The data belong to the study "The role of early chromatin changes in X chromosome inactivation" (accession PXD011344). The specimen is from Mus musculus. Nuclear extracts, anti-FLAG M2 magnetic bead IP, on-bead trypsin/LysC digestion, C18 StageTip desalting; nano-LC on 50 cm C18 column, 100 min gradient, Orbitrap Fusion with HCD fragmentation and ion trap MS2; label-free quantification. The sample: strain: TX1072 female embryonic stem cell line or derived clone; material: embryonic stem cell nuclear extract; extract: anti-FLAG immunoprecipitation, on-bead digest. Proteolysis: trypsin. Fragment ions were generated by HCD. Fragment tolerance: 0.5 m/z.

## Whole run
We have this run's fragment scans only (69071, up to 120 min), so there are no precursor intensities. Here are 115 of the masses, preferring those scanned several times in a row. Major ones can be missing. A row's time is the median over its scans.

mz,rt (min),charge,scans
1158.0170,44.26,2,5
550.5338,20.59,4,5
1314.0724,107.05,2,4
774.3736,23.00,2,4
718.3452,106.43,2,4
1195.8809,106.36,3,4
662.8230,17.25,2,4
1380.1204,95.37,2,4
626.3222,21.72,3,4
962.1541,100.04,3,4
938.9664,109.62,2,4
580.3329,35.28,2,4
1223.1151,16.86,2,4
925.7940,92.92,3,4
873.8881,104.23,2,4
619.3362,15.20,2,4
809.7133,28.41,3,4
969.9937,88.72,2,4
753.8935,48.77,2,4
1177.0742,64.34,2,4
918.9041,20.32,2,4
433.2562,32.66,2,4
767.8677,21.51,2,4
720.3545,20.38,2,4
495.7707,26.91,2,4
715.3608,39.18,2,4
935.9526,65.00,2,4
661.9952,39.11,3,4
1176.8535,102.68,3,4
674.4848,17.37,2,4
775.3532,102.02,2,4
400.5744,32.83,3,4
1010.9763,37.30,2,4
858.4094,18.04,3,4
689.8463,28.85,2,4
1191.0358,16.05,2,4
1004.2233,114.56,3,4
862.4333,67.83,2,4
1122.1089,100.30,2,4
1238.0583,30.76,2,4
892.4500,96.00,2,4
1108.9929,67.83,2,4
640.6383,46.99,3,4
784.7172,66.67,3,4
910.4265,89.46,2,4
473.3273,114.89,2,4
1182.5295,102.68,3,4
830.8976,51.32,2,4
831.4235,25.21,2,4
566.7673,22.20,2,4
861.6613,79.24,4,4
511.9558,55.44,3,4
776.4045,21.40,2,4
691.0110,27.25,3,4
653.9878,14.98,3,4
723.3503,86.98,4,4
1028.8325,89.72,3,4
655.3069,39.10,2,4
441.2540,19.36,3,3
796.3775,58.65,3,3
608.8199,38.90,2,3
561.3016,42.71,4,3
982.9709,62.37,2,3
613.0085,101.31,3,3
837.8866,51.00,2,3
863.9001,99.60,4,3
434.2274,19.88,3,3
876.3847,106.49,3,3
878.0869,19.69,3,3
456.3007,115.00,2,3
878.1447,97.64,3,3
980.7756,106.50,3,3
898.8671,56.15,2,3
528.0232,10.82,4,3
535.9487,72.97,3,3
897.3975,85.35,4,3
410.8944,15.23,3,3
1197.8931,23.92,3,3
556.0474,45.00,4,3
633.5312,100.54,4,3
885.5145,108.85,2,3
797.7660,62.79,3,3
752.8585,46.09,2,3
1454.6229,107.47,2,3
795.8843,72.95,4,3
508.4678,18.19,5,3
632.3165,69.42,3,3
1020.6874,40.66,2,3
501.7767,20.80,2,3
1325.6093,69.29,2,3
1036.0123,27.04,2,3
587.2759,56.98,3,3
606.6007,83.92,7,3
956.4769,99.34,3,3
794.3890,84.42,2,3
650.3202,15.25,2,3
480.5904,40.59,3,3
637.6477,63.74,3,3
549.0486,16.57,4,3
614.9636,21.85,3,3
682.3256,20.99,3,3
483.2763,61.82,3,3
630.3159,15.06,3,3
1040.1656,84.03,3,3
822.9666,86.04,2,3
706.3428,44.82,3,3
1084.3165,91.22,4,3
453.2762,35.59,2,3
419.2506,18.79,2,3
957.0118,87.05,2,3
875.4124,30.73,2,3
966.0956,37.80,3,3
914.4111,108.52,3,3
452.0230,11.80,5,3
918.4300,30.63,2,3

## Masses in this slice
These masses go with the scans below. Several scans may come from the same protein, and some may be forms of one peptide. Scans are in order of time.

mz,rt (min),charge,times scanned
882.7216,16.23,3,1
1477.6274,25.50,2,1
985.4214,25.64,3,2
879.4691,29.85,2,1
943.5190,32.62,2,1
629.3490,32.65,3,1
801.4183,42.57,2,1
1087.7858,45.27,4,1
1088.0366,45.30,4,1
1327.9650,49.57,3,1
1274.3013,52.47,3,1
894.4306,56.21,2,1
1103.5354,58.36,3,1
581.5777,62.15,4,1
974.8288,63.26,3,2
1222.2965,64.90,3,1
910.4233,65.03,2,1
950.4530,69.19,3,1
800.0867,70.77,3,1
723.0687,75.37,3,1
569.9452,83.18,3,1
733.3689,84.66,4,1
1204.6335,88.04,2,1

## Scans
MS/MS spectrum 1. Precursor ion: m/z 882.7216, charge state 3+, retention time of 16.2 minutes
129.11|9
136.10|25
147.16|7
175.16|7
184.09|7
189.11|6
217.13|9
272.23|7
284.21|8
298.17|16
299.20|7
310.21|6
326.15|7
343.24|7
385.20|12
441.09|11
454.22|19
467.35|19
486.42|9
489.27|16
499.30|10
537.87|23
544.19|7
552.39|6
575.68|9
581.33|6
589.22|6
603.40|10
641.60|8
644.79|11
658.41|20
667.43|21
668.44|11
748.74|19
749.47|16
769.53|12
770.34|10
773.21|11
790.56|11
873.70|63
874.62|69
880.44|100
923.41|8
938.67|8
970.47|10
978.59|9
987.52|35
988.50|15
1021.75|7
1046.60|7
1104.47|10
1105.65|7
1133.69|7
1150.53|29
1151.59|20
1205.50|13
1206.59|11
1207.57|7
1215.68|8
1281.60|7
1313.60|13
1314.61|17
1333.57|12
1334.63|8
Peak labels: 147.16 (y1), 284.21 (y2), 385.20 (y3), 486.42 (y4), 658.41 (y6), 987.52 (y9), 1150.53 (y10), 1313.60 (y11), 1215.68 (y20++), 217.13 (b2), 326.15 (b5++), 880.44 (b7), 489.27 (b8++), 537.87 (b9++), 1205.50 (b10), 603.40 (b10++), 1333.57 (b11), 667.43 (b11++), 748.74 (b12++), 129.11 (y1-H2O), 970.47 (y9-NH3), 189.11 (a2), 1046.60 (a9), 136.10 (imm Y), 988.50 (y9 isotope), 1151.59 (y10 isotope), 1206.59 (b10 isotope), 1334.63 (b11 isotope)
What it could be:
1. SEYDRTQPPMQYYNSQGDTTHK 99%
From: Plakophilin-4 (Pkp4, Q68FH0)

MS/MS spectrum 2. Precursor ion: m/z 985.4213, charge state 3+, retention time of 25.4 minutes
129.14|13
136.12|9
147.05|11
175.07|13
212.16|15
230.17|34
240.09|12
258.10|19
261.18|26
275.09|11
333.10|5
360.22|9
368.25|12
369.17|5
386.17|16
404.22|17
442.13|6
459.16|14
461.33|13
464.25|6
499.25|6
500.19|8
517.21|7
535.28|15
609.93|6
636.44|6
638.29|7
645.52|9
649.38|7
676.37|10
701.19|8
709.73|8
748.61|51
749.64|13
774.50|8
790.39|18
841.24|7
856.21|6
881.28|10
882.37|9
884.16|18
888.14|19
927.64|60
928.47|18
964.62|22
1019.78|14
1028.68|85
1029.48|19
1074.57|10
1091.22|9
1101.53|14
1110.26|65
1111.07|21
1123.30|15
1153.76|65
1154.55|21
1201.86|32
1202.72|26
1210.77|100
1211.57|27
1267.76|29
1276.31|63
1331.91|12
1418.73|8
Peak labels: 147.05 (y1), 261.18 (y2), 360.22 (y3), 461.33 (y4), 676.37 (y6), 790.39 (y7), 464.25 (y8++), 1074.57 (y9), 609.93 (y11++), 645.52 (y12++), 1418.73 (y13), 709.73 (y13++), 884.16 (y16++), 1028.68 (y19++), 1110.26 (y20++), 1153.76 (y21++), 1210.77 (y22++), 1276.31 (y23++), 175.07 (b2), 404.22 (b4), 535.28 (b5), 649.38 (b6), 1101.53 (b10), 129.14 (y1-H2O), 258.10 (b3-H2O), 386.17 (b4-H2O), 517.21 (b5-H2O), 881.28 (b8-H2O), 927.64 (y17++ or y8), 136.12 (imm Y)
What it could be:
1. SSTQMNSYSDSGYQEAGSFHNSQTVNK 99%
From: Plakophilin-4 (Pkp4, Q68FH0)

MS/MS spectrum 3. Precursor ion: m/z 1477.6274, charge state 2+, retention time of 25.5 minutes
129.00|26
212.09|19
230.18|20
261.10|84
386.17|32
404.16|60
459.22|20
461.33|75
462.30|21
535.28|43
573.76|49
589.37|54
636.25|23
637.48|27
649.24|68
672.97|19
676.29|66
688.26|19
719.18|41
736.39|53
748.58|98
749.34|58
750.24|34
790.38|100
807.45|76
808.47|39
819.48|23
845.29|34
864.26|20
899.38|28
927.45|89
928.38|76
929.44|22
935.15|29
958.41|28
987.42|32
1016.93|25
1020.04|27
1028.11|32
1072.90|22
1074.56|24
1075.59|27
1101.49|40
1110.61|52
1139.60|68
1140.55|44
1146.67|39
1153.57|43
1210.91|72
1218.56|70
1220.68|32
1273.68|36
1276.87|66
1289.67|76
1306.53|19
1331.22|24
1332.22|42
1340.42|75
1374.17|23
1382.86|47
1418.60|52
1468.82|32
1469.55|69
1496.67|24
The same neutral mass as scan 2, at another charge and at about the same time. Shared peaks include scan 2's b10, y2, y4, y6, y7, y9, y13 and y21++.
Peak labels: 261.10 (y2), 461.33 (y4), 589.37 (y5), 676.29 (y6), 790.38 (y7), 927.45 (y8), 1074.56 (y9), 1218.56 (y11), 1289.67 (y12), 1418.60 (y13), 1153.57 (y21++), 404.16 (b4), 535.28 (b5), 649.24 (b6), 736.39 (b7), 899.38 (b8), 1101.49 (b10), 129.00 (y1-H2O), 1331.22 (y24-H2O++), 386.17 (b4-H2O), 958.41 (a9), 1468.82 (precursor-H2O++), 462.30 (y4 isotope)
What it could be:
1. SSTQMNSYSDSGYQEAGSFHNSQTVNK 99%
From: Plakophilin-4 (Pkp4, Q68FH0)

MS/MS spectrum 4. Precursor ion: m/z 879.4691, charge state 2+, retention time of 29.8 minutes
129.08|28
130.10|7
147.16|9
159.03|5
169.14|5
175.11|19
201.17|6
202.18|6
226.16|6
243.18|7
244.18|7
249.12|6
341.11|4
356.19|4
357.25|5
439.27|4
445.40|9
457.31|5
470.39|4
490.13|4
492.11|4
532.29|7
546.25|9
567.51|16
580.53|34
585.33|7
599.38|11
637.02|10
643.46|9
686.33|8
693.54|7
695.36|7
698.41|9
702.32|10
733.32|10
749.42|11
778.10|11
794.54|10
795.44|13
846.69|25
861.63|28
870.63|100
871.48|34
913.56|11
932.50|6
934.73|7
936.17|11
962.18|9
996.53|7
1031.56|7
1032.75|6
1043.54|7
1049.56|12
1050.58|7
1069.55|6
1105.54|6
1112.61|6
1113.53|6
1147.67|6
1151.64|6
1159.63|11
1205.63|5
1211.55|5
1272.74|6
Peak labels: 175.11 (y1), 445.40 (y4), 913.56 (y8), 457.31 (y8++), 1159.63 (y10), 580.53 (y10++), 702.32 (y12++), 243.18 (b2), 356.19 (b3), 599.38 (b5), 698.41 (b6), 1043.54 (y9-NH3), 749.42 (y13-H2O++), 226.16 (b2-NH3), 870.63 (precursor-H2O++)
What it could be:
1. ELLKDVFPQNEGGRR 99%
From: LINE-1 type transposase domain-containing protein 1 (L1td1, Q587J6)

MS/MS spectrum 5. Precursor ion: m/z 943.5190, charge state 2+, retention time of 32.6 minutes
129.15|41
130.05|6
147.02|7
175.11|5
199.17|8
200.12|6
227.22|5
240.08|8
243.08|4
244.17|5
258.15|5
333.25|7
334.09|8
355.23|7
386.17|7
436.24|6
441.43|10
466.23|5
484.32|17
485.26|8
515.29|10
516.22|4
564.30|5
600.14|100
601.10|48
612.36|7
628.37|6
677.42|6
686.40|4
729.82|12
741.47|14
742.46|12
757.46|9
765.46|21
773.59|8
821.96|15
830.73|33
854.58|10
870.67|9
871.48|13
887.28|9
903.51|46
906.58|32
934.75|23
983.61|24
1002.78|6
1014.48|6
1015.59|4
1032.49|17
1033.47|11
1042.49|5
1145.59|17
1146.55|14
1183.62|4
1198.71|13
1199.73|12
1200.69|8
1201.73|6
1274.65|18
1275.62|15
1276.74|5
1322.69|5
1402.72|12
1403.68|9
Peak labels: 147.02 (y1), 333.25 (y3), 436.24 (y4), 564.30 (y5), 677.42 (y6), 903.51 (y8), 1032.49 (y9), 1145.59 (y10), 1274.65 (y11), 1402.72 (y12), 830.73 (y14++), 887.28 (y15++), 227.22 (b2), 355.23 (b3), 484.32 (b4), 612.36 (b5), 741.47 (b6), 854.58 (b7), 983.61 (b8), 1322.69 (b11), 870.67 (b15++), 129.15 (y1-H2O), 1014.48 (y9-H2O), 757.46 (y13-H2O++), 466.23 (b4-H2O), 199.17 (a2), 934.75 (precursor-H2O++), 1033.47 (y9 isotope), 1146.55 (y10 isotope), 1275.62 (y11 isotope), 1403.68 (y12 isotope)
What it could be:
1. LLKEKELEPELQCSVK 99%
From: LINE-1 type transposase domain-containing protein 1 (L1td1, Q587J6)

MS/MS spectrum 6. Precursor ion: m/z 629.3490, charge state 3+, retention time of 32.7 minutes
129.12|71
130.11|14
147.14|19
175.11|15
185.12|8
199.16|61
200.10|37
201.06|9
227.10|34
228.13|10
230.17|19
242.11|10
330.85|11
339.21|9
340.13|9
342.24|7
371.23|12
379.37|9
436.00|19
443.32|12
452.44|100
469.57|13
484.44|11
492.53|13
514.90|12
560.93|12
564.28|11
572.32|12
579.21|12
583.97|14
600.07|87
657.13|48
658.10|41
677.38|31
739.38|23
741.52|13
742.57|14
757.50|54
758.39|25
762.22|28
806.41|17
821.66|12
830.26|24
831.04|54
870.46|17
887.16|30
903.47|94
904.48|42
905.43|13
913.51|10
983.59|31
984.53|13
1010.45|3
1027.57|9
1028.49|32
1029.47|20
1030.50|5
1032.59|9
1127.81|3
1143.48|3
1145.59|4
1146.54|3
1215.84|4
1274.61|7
Same neutral mass as scan 5, at another charge and at about the same time. Shared peaks include that scan's y5, y6, y8, y9, y10, y11, y14++ and y15++.
Peak labels: 147.14 (y1), 564.28 (y5), 677.38 (y6), 339.21 (y6++), 806.41 (y7), 903.47 (y8), 452.44 (y8++), 1032.59 (y9), 1145.59 (y10), 1274.61 (y11), 830.26 (y14++), 887.16 (y15++), 227.10 (b2), 741.52 (b6), 371.23 (b6++), 983.59 (b8), 492.53 (b8++), 870.46 (b15++), 129.12 (y1-H2O), 443.32 (y8-H2O++), 757.50 (y13-H2O++), 199.16 (a2), 484.44 (b4 or b12+++), 904.48 (y8 isotope), 984.53 (b8 isotope), 1146.54 (y10 isotope)
What it could be:
1. LLKEKELEPELQCSVK 99%
From: LINE-1 type transposase domain-containing protein 1 (L1td1, Q587J6)

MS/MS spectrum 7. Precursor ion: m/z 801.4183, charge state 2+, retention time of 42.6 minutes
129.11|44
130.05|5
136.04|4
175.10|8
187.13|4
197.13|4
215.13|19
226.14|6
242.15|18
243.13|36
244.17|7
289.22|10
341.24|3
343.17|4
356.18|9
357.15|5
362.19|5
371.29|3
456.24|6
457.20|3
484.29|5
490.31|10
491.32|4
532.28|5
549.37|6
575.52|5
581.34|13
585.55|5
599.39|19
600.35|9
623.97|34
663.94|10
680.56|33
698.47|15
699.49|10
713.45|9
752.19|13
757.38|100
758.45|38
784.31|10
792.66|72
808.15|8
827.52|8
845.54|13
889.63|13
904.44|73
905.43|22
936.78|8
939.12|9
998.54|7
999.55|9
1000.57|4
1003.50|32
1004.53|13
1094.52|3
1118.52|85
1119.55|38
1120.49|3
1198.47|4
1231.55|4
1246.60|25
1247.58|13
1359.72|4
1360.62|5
Compared with scan 4, this peptide measures about 156.10 Da lighter. Recurring here: that scan's b2, b3, b5, b6 and y1. Moved by the same mass, divided by the ion's charge: that scan's y4 to 289.22 (y3 here), y8 to 757.38 (y7 here), y10 to 1003.50 (y9 here), y12++ to 623.97 (y11++ here).
Peak labels: 175.10 (y1), 289.22 (y3), 532.28 (y5), 757.38 (y7), 904.44 (y8), 1003.50 (y9), 1118.52 (y10), 1246.60 (y11), 623.97 (y11++), 1359.72 (y12), 680.56 (y12++), 243.13 (b2), 356.18 (b3), 484.29 (b4), 599.39 (b5), 698.47 (b6), 845.54 (b7), 226.14 (b2-NH3), 581.34 (b5-H2O), 827.52 (b7-H2O), 456.24 (a4), 215.13 (a2 or y2-NH3), 792.66 (precursor-H2O++), 600.35 (b5 isotope), 758.45 (y7 isotope), 905.43 (y8 isotope), 1004.53 (y9 isotope), 1119.55 (y10 isotope), 1247.58 (y11 isotope)
What it could be:
1. ELLKDVFPQNEGGR 99%
From: LINE-1 type transposase domain-containing protein 1 (L1td1, Q587J6)

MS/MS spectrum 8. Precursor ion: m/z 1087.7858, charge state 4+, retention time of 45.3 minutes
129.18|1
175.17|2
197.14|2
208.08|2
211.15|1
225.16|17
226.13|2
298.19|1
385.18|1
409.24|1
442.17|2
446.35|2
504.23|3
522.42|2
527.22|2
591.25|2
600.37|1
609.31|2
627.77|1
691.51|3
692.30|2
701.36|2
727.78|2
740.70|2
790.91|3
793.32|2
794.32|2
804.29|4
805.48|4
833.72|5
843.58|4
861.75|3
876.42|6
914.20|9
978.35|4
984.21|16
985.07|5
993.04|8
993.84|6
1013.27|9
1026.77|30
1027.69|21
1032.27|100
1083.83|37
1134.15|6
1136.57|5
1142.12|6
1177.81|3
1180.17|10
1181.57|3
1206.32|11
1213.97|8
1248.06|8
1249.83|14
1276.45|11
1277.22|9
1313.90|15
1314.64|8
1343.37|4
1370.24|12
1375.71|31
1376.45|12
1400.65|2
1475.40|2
Peak labels: 175.17 (y1), 1026.77 (y18++), 1134.15 (y20++), 1177.81 (y21++), 1206.32 (y22++), 1249.83 (y23++), 833.72 (y23+++), 1313.90 (y24++), 876.42 (y24+++), 1370.24 (y25++), 914.20 (y25+++), 1142.12 (y31+++), 1180.17 (y32+++), 1213.97 (y33+++), 1375.71 (y38+++), 225.16 (b2), 522.42 (b5), 609.31 (b6), 1181.57 (b11), 805.48 (b15++), 504.23 (b5-H2O), 1032.27 (b20-H2O++), 984.21 (y27+++ or b28-H2O+++), 1276.45 (y35+++ or y11-H2O)
What it could be:
1. SHPSLSTTNQQMSPIIQSGSSKPSPIYISSYSSPAREQNR 99%
From: a variant or close relative of Plakophilin-4 (Pkp4, Q68FH0)

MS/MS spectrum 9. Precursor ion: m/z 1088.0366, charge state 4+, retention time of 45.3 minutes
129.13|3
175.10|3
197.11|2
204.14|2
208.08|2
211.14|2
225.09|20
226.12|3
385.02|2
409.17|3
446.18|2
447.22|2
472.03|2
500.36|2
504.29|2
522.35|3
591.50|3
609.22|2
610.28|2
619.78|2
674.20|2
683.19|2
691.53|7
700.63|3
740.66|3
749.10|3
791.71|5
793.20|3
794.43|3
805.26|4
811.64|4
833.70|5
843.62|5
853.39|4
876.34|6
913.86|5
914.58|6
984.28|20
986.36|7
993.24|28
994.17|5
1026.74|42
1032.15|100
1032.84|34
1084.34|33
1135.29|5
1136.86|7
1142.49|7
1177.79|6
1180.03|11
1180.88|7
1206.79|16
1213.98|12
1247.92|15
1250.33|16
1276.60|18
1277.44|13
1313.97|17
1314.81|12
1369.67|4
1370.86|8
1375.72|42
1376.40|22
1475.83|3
Peak labels: 175.10 (y1), 1026.74 (y18++), 1177.79 (y21++), 1313.97 (y24++), 876.34 (y24+++), 1180.03 (y32+++), 1213.98 (y33+++), 1375.72 (y38+++), 225.09 (b2), 409.17 (b4), 522.35 (b5), 609.22 (b6), 749.10 (b14++), 853.39 (y7-NH3), 504.29 (b5-H2O), 197.11 (a2), 1032.84 (b20-H2O++ or b20-NH3++), 1276.60 (y11-H2O or y35+++)
What it could be:
1. SHPSLSTTNQQMSPIIQSGSSKPSPIYISSYSSPAREQNR picked at isotope +1 25%
2. SHPSLSTTNQQMSPIIQSGSSKPSPIYISSYSSPAREQN[+0.9840]R 20%
3. SHPSLSTTNQQMSPIIQSGSSKPSPIYISSYSSPAREQ[+0.9840]NR 15%
4. SHPSLSTTNQQMSPIIQ[+0.9840]SGSSKPSPIYISSYSSPAREQNR 10%
From: a variant or close relative of Plakophilin-4 (Pkp4, Q68FH0), if the peptide is right

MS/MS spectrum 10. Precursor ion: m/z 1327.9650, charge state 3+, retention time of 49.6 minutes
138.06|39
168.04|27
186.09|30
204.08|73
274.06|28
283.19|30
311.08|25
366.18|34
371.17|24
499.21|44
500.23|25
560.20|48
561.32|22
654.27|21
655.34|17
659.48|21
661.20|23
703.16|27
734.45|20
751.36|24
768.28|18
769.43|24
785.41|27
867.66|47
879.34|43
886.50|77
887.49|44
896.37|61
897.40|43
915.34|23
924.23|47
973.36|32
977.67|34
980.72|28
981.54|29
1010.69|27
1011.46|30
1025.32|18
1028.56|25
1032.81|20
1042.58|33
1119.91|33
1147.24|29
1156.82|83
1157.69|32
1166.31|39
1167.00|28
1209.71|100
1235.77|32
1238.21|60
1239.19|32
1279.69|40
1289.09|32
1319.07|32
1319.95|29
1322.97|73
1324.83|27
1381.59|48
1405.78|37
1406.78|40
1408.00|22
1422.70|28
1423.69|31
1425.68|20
Peak labels: 560.20 (y5), 661.20 (y6), 1405.78 (y13), 1166.31 (y22++), 1209.71 (y23++), 1381.59 (y26++), 311.08 (b2), 654.27 (b5), 768.28 (b6), 896.37 (b7), 1011.46 (b18++), 1289.09 (b23++), 751.36 (b6-NH3), 283.19 (a2), 561.32 (y5 isotope), 897.40 (b7 isotope), 1406.78 (y13 isotope)
What it could be:
1. FYSQQNQPNLDTQSGPESLLNSQSSESKPQ[+0.9840]TPSQTK 50%
2. FYSQQNQPNLDTQSGPESLLNSQSSESKPQTPSQTK picked at isotope +1 20%
3. FYSQQNQPNLDTQSGPESLLNSQ[+0.9840]SSESKPQTPSQTK 5%
From: Zinc finger MYM-type protein 3 (Zmym3, Q9JLM4), if the peptide is right

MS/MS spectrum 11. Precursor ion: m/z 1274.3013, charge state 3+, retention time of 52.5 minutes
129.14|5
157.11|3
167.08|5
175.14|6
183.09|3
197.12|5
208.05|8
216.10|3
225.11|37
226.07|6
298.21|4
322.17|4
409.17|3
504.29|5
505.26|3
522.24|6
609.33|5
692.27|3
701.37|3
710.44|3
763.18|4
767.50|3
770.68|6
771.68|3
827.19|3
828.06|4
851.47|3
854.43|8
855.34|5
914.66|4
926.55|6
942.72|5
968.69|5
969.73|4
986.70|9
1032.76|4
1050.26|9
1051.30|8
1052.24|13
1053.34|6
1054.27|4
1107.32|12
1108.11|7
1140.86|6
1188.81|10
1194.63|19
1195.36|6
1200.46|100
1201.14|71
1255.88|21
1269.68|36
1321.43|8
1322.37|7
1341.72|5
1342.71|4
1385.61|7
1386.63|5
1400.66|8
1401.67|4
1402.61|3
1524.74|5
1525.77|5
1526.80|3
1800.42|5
Against scan 8, this peptide measures about 527.23 Da lighter. Recurring here: scan 8's b2, b5, b6 and y1. Moved by the same mass, divided by the ion's charge: scan 8's y22++ to 942.72 (y18++ here), y24++ to 1050.26 (y20++ here).
Peak labels: 175.14 (y1), 767.50 (y7), 854.43 (y8), 1524.74 (y14), 827.19 (y15++), 942.72 (y18++), 1050.26 (y20++), 225.11 (b2), 322.17 (b3), 409.17 (b4), 522.24 (b5), 609.33 (b6), 710.44 (b7), 157.11 (y1-H2O), 504.29 (b5-H2O), 692.27 (b7-H2O), 1188.81 (b23-H2O++), 197.12 (a2), 855.34 (y8 isotope), 1525.77 (y14 isotope)
What it could be:
1. SHPSLSTTNQQMSPIIQSGSSKPSPIYISSYSSPAR 90%
From: a variant or close relative of Plakophilin-4 (Pkp4, Q68FH0)

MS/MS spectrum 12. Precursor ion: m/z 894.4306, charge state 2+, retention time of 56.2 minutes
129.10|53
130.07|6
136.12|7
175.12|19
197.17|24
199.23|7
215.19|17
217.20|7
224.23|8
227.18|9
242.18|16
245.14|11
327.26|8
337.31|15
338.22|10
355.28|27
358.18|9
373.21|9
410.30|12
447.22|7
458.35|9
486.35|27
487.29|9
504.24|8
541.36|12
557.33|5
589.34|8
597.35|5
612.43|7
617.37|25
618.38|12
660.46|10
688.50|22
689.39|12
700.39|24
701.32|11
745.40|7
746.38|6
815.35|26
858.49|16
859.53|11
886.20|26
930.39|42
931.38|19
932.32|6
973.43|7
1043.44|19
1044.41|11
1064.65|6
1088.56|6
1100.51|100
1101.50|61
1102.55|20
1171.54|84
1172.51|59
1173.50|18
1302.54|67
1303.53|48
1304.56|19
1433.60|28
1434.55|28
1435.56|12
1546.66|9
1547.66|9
Peak labels: 175.12 (y1), 597.35 (y5), 700.39 (y6), 815.35 (y7), 930.39 (y8), 1043.44 (y9), 1100.51 (y10), 1171.54 (y11), 1302.54 (y12), 1433.60 (y13), 1546.66 (y14), 242.18 (b2), 355.28 (b3), 486.35 (b4), 617.37 (b5), 688.50 (b6), 745.40 (b7), 858.49 (b8), 973.43 (b9), 1088.56 (b10), 224.23 (b2-H2O), 337.31 (b3-H2O), 327.26 (a3), 458.35 (a4), 589.34 (a5), 660.46 (a6), 136.12 (imm Y), 487.29 (b4 isotope), 618.38 (b5 isotope), 689.39 (b6 isotope), 701.32 (y6 isotope), 859.53 (b8 isotope), 931.38 (y8 isotope), 1044.41 (y9 isotope), 1101.50 (y10 isotope), 1172.51 (y11 isotope), 1303.53 (y12 isotope), 1434.55 (y13 isotope), 1547.66 (y14 isotope)
What it could be:
1. KLLMMAGIDDCYTSAR 99%
From: Small ribosomal subunit protein uS5 (Rps2, P25444)

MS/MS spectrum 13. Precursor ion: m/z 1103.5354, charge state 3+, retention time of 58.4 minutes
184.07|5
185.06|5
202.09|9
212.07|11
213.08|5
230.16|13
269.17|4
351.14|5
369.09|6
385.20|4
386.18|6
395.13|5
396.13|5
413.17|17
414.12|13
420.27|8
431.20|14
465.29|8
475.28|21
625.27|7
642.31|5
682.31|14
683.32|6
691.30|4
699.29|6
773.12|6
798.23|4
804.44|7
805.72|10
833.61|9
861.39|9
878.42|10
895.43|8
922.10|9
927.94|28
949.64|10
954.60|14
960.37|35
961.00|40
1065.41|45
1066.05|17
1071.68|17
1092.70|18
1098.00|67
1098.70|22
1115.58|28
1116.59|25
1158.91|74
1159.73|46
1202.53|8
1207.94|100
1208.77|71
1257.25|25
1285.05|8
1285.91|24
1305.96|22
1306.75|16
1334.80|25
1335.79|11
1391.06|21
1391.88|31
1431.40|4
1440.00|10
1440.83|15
Peak labels: 475.28 (y4), 691.30 (y6), 804.44 (y7), 1115.58 (y10), 949.64 (y17++), 1207.94 (y21++), 805.72 (y21+++), 1257.25 (y22++), 1305.96 (y23++), 1440.00 (y26++), 960.37 (y26+++), 230.16 (b2), 431.20 (b4), 642.31 (b6), 699.29 (b7), 895.43 (b9), 1202.53 (b22++), 386.18 (y3-H2O), 1098.70 (y10-NH3), 1285.05 (y24-H3PO4++), 212.07 (b2-H2O), 413.17 (b4-H2O), 625.27 (b6-NH3), 682.31 (b7-NH3), 878.42 (b9-NH3), 202.09 (a2), 1158.91 (y20++ or y21-H3PO4++), 1391.06 (y25++ or y26-H3PO4++), 683.32 (b7-NH3 isotope), 1116.59 (y10 isotope)
What it could be:
1. QTSNPNGPVPQYQTTTRVGS[+79.9663]PLTLTDAQTR 60%
2. QTSNPNGPVPQY[+79.9663]QTTTRVGSPLTLTDAQTR 10%
3. QTSNPNGPVPQYQTTT[+79.9663]RVGSPLTLTDAQTR 10%
4. QTSNPNGPVPQYQT[+79.9663]TTRVGSPLTLTDAQTR 10%
Positional isomers that this scan does not fully resolve.
From: Plakophilin-4 (Pkp4, Q68FH0)

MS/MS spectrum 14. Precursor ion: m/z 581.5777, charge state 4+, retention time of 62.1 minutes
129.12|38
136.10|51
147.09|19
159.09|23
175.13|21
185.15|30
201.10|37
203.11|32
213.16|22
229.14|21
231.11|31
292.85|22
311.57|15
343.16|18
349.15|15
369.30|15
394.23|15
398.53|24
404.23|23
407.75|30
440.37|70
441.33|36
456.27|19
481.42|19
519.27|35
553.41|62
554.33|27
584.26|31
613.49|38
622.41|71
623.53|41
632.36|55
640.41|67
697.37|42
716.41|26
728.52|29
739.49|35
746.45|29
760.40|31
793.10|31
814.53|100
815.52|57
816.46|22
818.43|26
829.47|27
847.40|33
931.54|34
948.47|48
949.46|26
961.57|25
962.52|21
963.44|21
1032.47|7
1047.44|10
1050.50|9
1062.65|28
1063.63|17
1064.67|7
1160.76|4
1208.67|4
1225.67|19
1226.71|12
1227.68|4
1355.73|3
Peak labels: 147.09 (y1), 814.53 (y7), 407.75 (y7++), 961.57 (y8), 481.42 (y8++), 1062.65 (y9), 1225.67 (y10), 613.49 (y10++), 728.52 (y12++), 793.10 (y13++), 369.30 (b3), 185.15 (b3++), 440.37 (b4), 553.41 (b5), 640.41 (b6), 739.49 (b7), 229.14 (y2-NH3), 1208.67 (y10-NH3), 746.45 (b13-H2O++), 129.12 (a1 or y1-H2O), 622.41 (b6-H2O or b11-H2O++), 136.10 (imm Y), 554.33 (b5 isotope), 815.52 (y7 isotope), 1063.63 (y9 isotope), 1226.71 (y10 isotope)
What it could be:
1. RVLALSVETEYTFPLTEKVK 99%
From: Large ribosomal subunit protein uL10 (Rplp0, P14869)

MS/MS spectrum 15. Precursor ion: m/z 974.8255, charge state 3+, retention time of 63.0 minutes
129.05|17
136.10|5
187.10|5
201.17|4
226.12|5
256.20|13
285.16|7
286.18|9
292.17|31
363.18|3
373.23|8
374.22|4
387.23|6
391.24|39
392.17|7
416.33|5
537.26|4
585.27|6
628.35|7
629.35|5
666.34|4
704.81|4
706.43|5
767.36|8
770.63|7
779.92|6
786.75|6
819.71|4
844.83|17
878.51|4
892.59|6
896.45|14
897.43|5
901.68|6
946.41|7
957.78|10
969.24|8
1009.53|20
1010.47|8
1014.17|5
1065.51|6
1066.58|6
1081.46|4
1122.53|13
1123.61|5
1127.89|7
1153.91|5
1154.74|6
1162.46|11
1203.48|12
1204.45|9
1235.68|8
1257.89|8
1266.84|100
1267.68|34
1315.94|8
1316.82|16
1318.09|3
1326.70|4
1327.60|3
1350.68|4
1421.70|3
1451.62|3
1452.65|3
Peak labels: 537.26 (y4), 666.34 (y5), 767.36 (y6), 896.45 (y7), 1009.53 (y8), 1122.53 (y9), 1235.68 (y10), 1350.68 (y11), 1421.70 (y12), 1266.84 (y22++), 292.17 (b2), 391.24 (b3), 957.78 (b17++), 1014.17 (b18++), 129.05 (y1-H2O), 373.23 (b3-H2O), 363.18 (a3), 844.83 (y22+++ or b15++), 1257.89 (y22-H2O++ or b22++), 392.17 (b3 isotope), 897.43 (y7 isotope), 1010.47 (y8 isotope), 1123.61 (y9 isotope)
What it could be:
1. YKVPQTEEPTAKEADLILETEENFK 99%
From: LINE-1 type transposase domain-containing protein 1 (L1td1, Q587J6)

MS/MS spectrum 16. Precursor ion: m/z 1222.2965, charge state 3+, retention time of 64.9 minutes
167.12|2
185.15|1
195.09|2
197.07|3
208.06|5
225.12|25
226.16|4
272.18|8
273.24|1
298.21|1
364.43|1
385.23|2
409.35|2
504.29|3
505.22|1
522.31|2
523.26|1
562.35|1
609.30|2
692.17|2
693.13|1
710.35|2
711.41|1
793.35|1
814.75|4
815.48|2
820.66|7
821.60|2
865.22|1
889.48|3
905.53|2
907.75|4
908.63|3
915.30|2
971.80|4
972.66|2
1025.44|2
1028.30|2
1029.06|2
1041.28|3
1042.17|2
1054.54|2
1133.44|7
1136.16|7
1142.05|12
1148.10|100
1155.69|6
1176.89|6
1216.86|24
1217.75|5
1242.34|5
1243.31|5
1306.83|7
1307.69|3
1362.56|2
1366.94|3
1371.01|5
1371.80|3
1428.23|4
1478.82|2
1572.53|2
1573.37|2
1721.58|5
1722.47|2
Peak labels: 272.18 (y2), 907.75 (y18++), 1306.83 (y25++), 1371.01 (y26++), 1572.53 (y30++), 225.12 (b2), 409.35 (b4), 522.31 (b5), 1142.05 (b22++), 504.29 (b5-H2O), 197.07 (a2)
What it could be:
1. SHPSLSTTNQQMSPIIQ[+0.9840]SVGSTSSSPALLGIREPR 25%
2. SHPSLSTTNQ[+0.9840]QMSPIIQSVGSTSSSPALLGIREPR 25%
3. SHPSLSTTN[+0.9840]QQMSPIIQSVGSTSSSPALLGIREPR 20%
4. SHPSLSTTNQQ[+0.9840]MSPIIQSVGSTSSSPALLGIREPR 15%
Positional isomers that this scan does not fully resolve.
From: Plakophilin-4 (Pkp4, Q68FH0)

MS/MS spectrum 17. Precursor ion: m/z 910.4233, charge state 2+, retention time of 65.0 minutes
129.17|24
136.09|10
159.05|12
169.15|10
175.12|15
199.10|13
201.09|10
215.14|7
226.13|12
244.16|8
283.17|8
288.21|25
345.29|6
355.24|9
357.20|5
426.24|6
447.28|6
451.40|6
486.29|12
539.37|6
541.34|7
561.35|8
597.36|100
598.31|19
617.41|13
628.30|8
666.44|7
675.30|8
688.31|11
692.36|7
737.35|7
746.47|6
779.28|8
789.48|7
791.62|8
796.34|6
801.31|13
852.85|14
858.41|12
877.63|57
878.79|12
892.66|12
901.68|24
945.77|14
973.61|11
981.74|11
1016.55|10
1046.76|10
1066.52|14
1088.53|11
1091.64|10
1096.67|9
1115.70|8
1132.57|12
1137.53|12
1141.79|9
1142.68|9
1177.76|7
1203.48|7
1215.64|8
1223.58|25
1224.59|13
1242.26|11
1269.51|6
Compared with scan 12, this peptide measures about 31.99 Da heavier. Recurring here: that scan's b4, b5, b6, b8, b9, b10, y1 and y5. Shifted by that mass: that scan's y10 to 1132.57, y11 to 1203.48.
Peak labels: 175.12 (y1), 597.36 (y5), 1132.57 (y10), 1203.48 (y11), 355.24 (b3), 486.29 (b4), 617.41 (b5), 688.31 (b6), 858.41 (b8), 973.61 (b9), 1088.53 (b10), 1223.58 (b11), 901.68 (precursor-H2O++), 136.09 (imm Y), 598.31 (y5 isotope), 1224.59 (b11 isotope)
What it could be:
1. KLLMMAGIDDC[+31.9898]YTSAR 85%
From: Small ribosomal subunit protein uS5 (Rps2, P25444)

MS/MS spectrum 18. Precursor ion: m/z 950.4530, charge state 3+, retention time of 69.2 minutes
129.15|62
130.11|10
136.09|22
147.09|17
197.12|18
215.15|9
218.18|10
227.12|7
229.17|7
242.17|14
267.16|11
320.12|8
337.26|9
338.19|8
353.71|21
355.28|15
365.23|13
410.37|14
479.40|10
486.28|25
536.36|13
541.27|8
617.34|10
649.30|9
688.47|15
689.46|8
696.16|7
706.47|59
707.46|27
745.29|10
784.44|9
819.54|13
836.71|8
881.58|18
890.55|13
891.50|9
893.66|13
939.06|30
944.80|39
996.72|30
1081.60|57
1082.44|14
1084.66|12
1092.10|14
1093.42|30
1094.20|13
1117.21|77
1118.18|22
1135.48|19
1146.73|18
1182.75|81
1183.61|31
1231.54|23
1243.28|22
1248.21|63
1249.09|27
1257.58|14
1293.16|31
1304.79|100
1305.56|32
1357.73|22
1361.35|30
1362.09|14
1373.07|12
Peak labels: 147.09 (y1), 218.18 (y2), 365.23 (y3), 479.40 (y4), 536.36 (y5), 649.30 (y6), 1182.75 (y23++), 1248.21 (y24++), 1304.79 (y25++), 1361.35 (y26++), 242.17 (b2), 355.28 (b3), 486.28 (b4), 1243.28 (b24++), 129.15 (y1-H2O), 337.26 (b3-H2O), 1092.10 (b21-H2O++), 944.80 (precursor-H2O+++), 136.09 (imm Y)
What it could be:
1. KLLMM[+15.9949]AGIDDCYTS[-18.0106]ARGCTATLGNFAK 10%
2. KLLMM[+15.9949]AGID[-18.0106]DCYTSARGCTATLGNFAK 5%
3. KLLMM[+15.9949]AGIDD[-18.0106]CYTSARGCTATLGNFAK 5%
4. KLLMM[+15.9949]AGIDDCYT[-18.0106]SARGCTATLGNFAK 5%
Positional isomers that this scan does not fully resolve.
From: Small ribosomal subunit protein uS5 (Rps2, P25444), if the peptide is right

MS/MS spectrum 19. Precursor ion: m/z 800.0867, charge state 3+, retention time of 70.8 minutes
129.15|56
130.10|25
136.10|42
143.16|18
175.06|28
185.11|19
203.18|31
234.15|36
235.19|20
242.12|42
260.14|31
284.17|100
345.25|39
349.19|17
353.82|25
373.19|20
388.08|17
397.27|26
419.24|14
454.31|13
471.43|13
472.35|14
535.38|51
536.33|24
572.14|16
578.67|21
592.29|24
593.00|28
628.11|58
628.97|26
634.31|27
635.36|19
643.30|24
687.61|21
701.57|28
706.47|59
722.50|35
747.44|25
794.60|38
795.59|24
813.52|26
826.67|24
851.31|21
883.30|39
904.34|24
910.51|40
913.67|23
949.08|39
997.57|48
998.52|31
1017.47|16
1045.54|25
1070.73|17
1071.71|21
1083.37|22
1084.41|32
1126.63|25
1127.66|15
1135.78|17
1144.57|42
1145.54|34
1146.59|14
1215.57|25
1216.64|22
Peak labels: 234.15 (y2), 349.19 (y3), 535.38 (y4), 634.31 (y5), 747.44 (y6), 910.51 (y7), 997.57 (y8), 1144.57 (y9), 1215.57 (y10), 1135.78 (y19++), 643.30 (b5), 813.52 (b7), 471.43 (b8++), 1070.73 (b9), 592.29 (b10++), 628.11 (b11++), 419.24 (b11+++), 701.57 (b12++), 826.67 (b14++), 883.30 (b15++), 1083.37 (b18++), 722.50 (b18+++), 129.15 (y1-H2O), 136.10 (imm Y), 536.33 (y4 isotope), 998.52 (y8 isotope), 1145.54 (y9 isotope), 1216.64 (y10 isotope)
What it could be:
1. KETFHGLKELAFSYLVWDSK 99%
From: LINE-1 type transposase domain-containing protein 1 (L1td1, Q587J6)

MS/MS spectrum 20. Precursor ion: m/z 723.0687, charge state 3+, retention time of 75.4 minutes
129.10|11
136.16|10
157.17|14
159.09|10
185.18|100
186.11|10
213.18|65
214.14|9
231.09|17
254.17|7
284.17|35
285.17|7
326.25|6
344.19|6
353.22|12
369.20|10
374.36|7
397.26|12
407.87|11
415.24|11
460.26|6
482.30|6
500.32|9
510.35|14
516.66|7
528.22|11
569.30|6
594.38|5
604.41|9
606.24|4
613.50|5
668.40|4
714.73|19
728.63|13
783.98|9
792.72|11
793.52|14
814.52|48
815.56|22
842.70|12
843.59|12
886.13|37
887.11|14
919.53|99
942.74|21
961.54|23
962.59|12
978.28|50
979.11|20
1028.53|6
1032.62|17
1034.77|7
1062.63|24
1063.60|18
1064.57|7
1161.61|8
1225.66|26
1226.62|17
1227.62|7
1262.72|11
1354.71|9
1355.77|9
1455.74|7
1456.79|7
Compared with scan 14, the neutral mass is about 156.10 Da lighter. The peaks in common include that scan's y7, y7++, y8, y9, y10, y10++ and y12++. Moved by the same mass: scan 14's b3 to 213.18 (b2 here), b4 to 284.17 (b3 here), b5 to 397.26 (b4 here).
Peak labels: 374.36 (y3), 604.41 (y5), 814.52 (y7), 407.87 (y7++), 961.54 (y8), 1062.63 (y9), 1225.66 (y10), 613.50 (y10++), 1354.71 (y11), 1455.74 (y12), 728.63 (y12++), 842.70 (y14++), 886.13 (y15++), 942.74 (y16++), 978.28 (y17++), 1034.77 (y18++), 213.18 (b2), 284.17 (b3), 397.26 (b4), 129.10 (y1-H2O), 783.98 (y13-H2O++), 668.40 (b12-H2O++), 185.18 (a2), 136.16 (imm Y), 815.56 (y7 isotope), 962.59 (y8 isotope), 1063.60 (y9 isotope), 1226.62 (y10 isotope), 1355.77 (y11 isotope), 1456.79 (y12 isotope)
What it could be:
1. VLALSVETEYTFPLTEKVK 99%
From: Large ribosomal subunit protein uL10 (Rplp0, P14869)

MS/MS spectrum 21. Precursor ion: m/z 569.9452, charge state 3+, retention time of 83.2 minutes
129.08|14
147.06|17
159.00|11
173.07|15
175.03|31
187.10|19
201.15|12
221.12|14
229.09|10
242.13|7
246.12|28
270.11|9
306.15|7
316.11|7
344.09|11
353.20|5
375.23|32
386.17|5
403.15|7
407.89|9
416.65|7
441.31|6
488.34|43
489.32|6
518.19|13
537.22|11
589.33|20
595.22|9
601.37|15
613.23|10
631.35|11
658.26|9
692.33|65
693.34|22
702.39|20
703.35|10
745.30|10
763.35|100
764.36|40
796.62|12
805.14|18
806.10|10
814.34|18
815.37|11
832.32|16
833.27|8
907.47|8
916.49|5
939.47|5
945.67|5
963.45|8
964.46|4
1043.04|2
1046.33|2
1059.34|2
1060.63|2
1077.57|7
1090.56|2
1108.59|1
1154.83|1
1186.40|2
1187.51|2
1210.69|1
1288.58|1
Peak labels: 246.12 (y2), 375.23 (y3), 488.34 (y4), 589.33 (y5), 692.33 (y6), 763.35 (y7), 963.45 (y9), 1077.57 (y10), 403.15 (b4), 518.19 (b5), 631.35 (b6), 316.11 (b6++), 745.30 (b7), 832.32 (b8), 416.65 (b8++), 229.09 (y2-NH3), 270.11 (b3-H2O), 386.17 (b4-NH3), 613.23 (b6-H2O), 814.34 (b8-H2O), 407.89 (b8-H2O++), 658.26 (b13-H2O++), 147.06 (a2), 175.03 (b2 or y1), 489.32 (y4 isotope), 693.34 (y6 isotope), 764.36 (y7 isotope), 815.37 (b8-H2O isotope), 833.27 (b8 isotope), 964.46 (y9 isotope)
What it could be:
1. SSLDDLNSLACTIEAR 99%
From: LINE-1 type transposase domain-containing protein 1 (L1td1, Q587J6)

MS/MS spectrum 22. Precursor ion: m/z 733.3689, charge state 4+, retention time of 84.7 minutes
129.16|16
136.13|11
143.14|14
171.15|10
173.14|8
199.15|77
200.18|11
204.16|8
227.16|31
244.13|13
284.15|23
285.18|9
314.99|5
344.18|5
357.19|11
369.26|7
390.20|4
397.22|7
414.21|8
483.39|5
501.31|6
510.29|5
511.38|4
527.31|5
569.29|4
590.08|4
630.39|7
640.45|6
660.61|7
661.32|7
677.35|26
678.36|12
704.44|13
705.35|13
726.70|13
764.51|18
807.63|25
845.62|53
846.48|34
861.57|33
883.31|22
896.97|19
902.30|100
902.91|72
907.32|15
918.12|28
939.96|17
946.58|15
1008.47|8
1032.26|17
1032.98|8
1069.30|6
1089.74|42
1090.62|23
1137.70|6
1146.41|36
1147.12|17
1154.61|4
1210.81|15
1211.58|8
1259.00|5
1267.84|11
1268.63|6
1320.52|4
Peak labels: 204.16 (y2), 390.20 (y3), 677.35 (y6), 1008.47 (y9), 1320.52 (y12), 704.44 (y13++), 861.57 (y16++), 918.12 (y17++), 1032.26 (y19++), 1089.74 (y20++), 726.70 (y20+++), 1146.41 (y21++), 764.51 (y21+++), 1267.84 (y23++), 883.31 (y24+++), 902.30 (y25+++), 939.96 (y26+++), 227.16 (b2), 284.15 (b3), 397.22 (b4), 640.45 (b6), 129.16 (y1-H2O), 199.15 (a2), 369.26 (a4), 807.63 (y22+++ or b23-H2O+++), 845.62 (y23+++ or b16-H2O++), 1210.81 (y22++ or b23-H2O++), 678.36 (y6 isotope)
What it could be:
1. LLGLNELDDLLGKESPSKDSEPSCWGK 99%
From: Plakophilin-4 (Pkp4, Q68FH0)

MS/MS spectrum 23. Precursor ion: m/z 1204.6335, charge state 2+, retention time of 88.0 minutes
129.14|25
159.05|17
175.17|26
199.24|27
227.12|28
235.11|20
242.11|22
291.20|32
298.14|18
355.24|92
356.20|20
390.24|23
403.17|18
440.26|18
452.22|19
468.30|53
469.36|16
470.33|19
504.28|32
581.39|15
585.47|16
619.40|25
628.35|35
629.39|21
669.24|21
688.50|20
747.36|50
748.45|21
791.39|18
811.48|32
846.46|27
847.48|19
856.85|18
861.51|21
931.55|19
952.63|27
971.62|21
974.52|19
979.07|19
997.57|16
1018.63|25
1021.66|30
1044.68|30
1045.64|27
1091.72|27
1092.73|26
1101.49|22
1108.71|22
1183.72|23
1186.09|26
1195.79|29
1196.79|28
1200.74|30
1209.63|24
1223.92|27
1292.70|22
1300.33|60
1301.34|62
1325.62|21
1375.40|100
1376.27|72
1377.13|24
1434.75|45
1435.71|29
Peak labels: 291.20 (y3), 390.24 (y4), 504.28 (y5), 619.40 (y6), 747.36 (y8), 846.46 (y9), 1209.63 (y12), 1434.75 (y14), 856.85 (y16++), 1091.72 (y20++), 227.12 (b2), 355.24 (b3), 468.30 (b4), 581.39 (b5), 811.48 (b7), 974.52 (b8), 129.14 (y1-H2O), 199.24 (a2), 440.26 (a4), 1195.79 (precursor-H2O++), 356.20 (b3 isotope), 469.36 (b4 isotope), 748.45 (y8 isotope), 1435.71 (y14 isotope)
What it could be:
1. IIQLLDDYPKCFIVGADNVGSK 99%
From: Large ribosomal subunit protein uL10 (Rplp0, P14869)

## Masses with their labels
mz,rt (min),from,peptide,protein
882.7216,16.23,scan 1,SEYDRTQPPMQYYNSQGDTTHK,Pkp4
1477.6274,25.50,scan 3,SSTQMNSYSDSGYQEAGSFHNSQTVNK,Pkp4
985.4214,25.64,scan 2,SSTQMNSYSDSGYQEAGSFHNSQTVNK,Pkp4
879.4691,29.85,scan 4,ELLKDVFPQNEGGRR,L1td1
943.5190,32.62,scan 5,LLKEKELEPELQCSVK,L1td1
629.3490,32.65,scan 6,LLKEKELEPELQCSVK,L1td1
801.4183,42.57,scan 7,ELLKDVFPQNEGGR,L1td1
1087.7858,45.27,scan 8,SHPSLSTTNQQMSPIIQSGSSKPSPIYISSYSSPAREQNR,a variant or close relative of Pkp4
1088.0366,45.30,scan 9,SHPSLSTTNQQMSPIIQSGSSKPSPIYISSYSSPAREQNR picked at isotope +1 (only a guess),"a variant or close relative of Pkp4, if the peptide is right"
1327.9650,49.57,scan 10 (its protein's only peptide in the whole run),FYSQQNQPNLDTQSGPESLLNSQSSESKPQ[+0.9840]TPSQTK (uncertain),"Zmym3, if the peptide is right (rests on one peptide)"
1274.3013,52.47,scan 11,SHPSLSTTNQQMSPIIQSGSSKPSPIYISSYSSPAR,a variant or close relative of Pkp4
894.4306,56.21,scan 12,KLLMMAGIDDCYTSAR,Rps2
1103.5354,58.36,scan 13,QTSNPNGPVPQYQTTTRVGS[+79.9663]PLTLTDAQTR (site uncertain),Pkp4
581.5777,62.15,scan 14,RVLALSVETEYTFPLTEKVK,Rplp0
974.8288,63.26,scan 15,YKVPQTEEPTAKEADLILETEENFK,L1td1
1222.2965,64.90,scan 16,SHPSLSTTNQQMSPIIQ[+0.9840]SVGSTSSSPALLGIREPR (site uncertain),Pkp4
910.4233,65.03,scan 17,KLLMMAGIDDC[+31.9898]YTSAR,Rps2
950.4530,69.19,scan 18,KLLMM[+15.9949]AGIDDCYTS[-18.0106]ARGCTATLGNFAK (only a guess),"Rps2, if the peptide is right"
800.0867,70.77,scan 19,KETFHGLKELAFSYLVWDSK,L1td1
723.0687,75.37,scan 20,VLALSVETEYTFPLTEKVK,Rplp0
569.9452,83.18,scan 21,SSLDDLNSLACTIEAR,L1td1
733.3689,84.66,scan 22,LLGLNELDDLLGKESPSKDSEPSCWGK,Pkp4
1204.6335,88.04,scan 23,IIQLLDDYPKCFIVGADNVGSK,Rplp0

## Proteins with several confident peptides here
- Scans 1, 2, 3, 8, 11, 13, 16 and 22: 7 peptides of Plakophilin-4 (Pkp4, Q68FH0) or of its close relatives. Scan 9 may belong here too.
- Scans 4, 5, 6, 7, 15, 19 and 21: 6 peptides of LINE-1 type transposase domain-containing protein 1 (L1td1, Q587J6). These scans cover residues 226-241, 271-285, 424-443, 512-536 and 566-581 of its 782 residues.
- Scans 14, 20 and 23: 3 peptides of Large ribosomal subunit protein uL10 (Rplp0, P14869). These scans cover residues 17-38 and 247-266 of its 317 residues.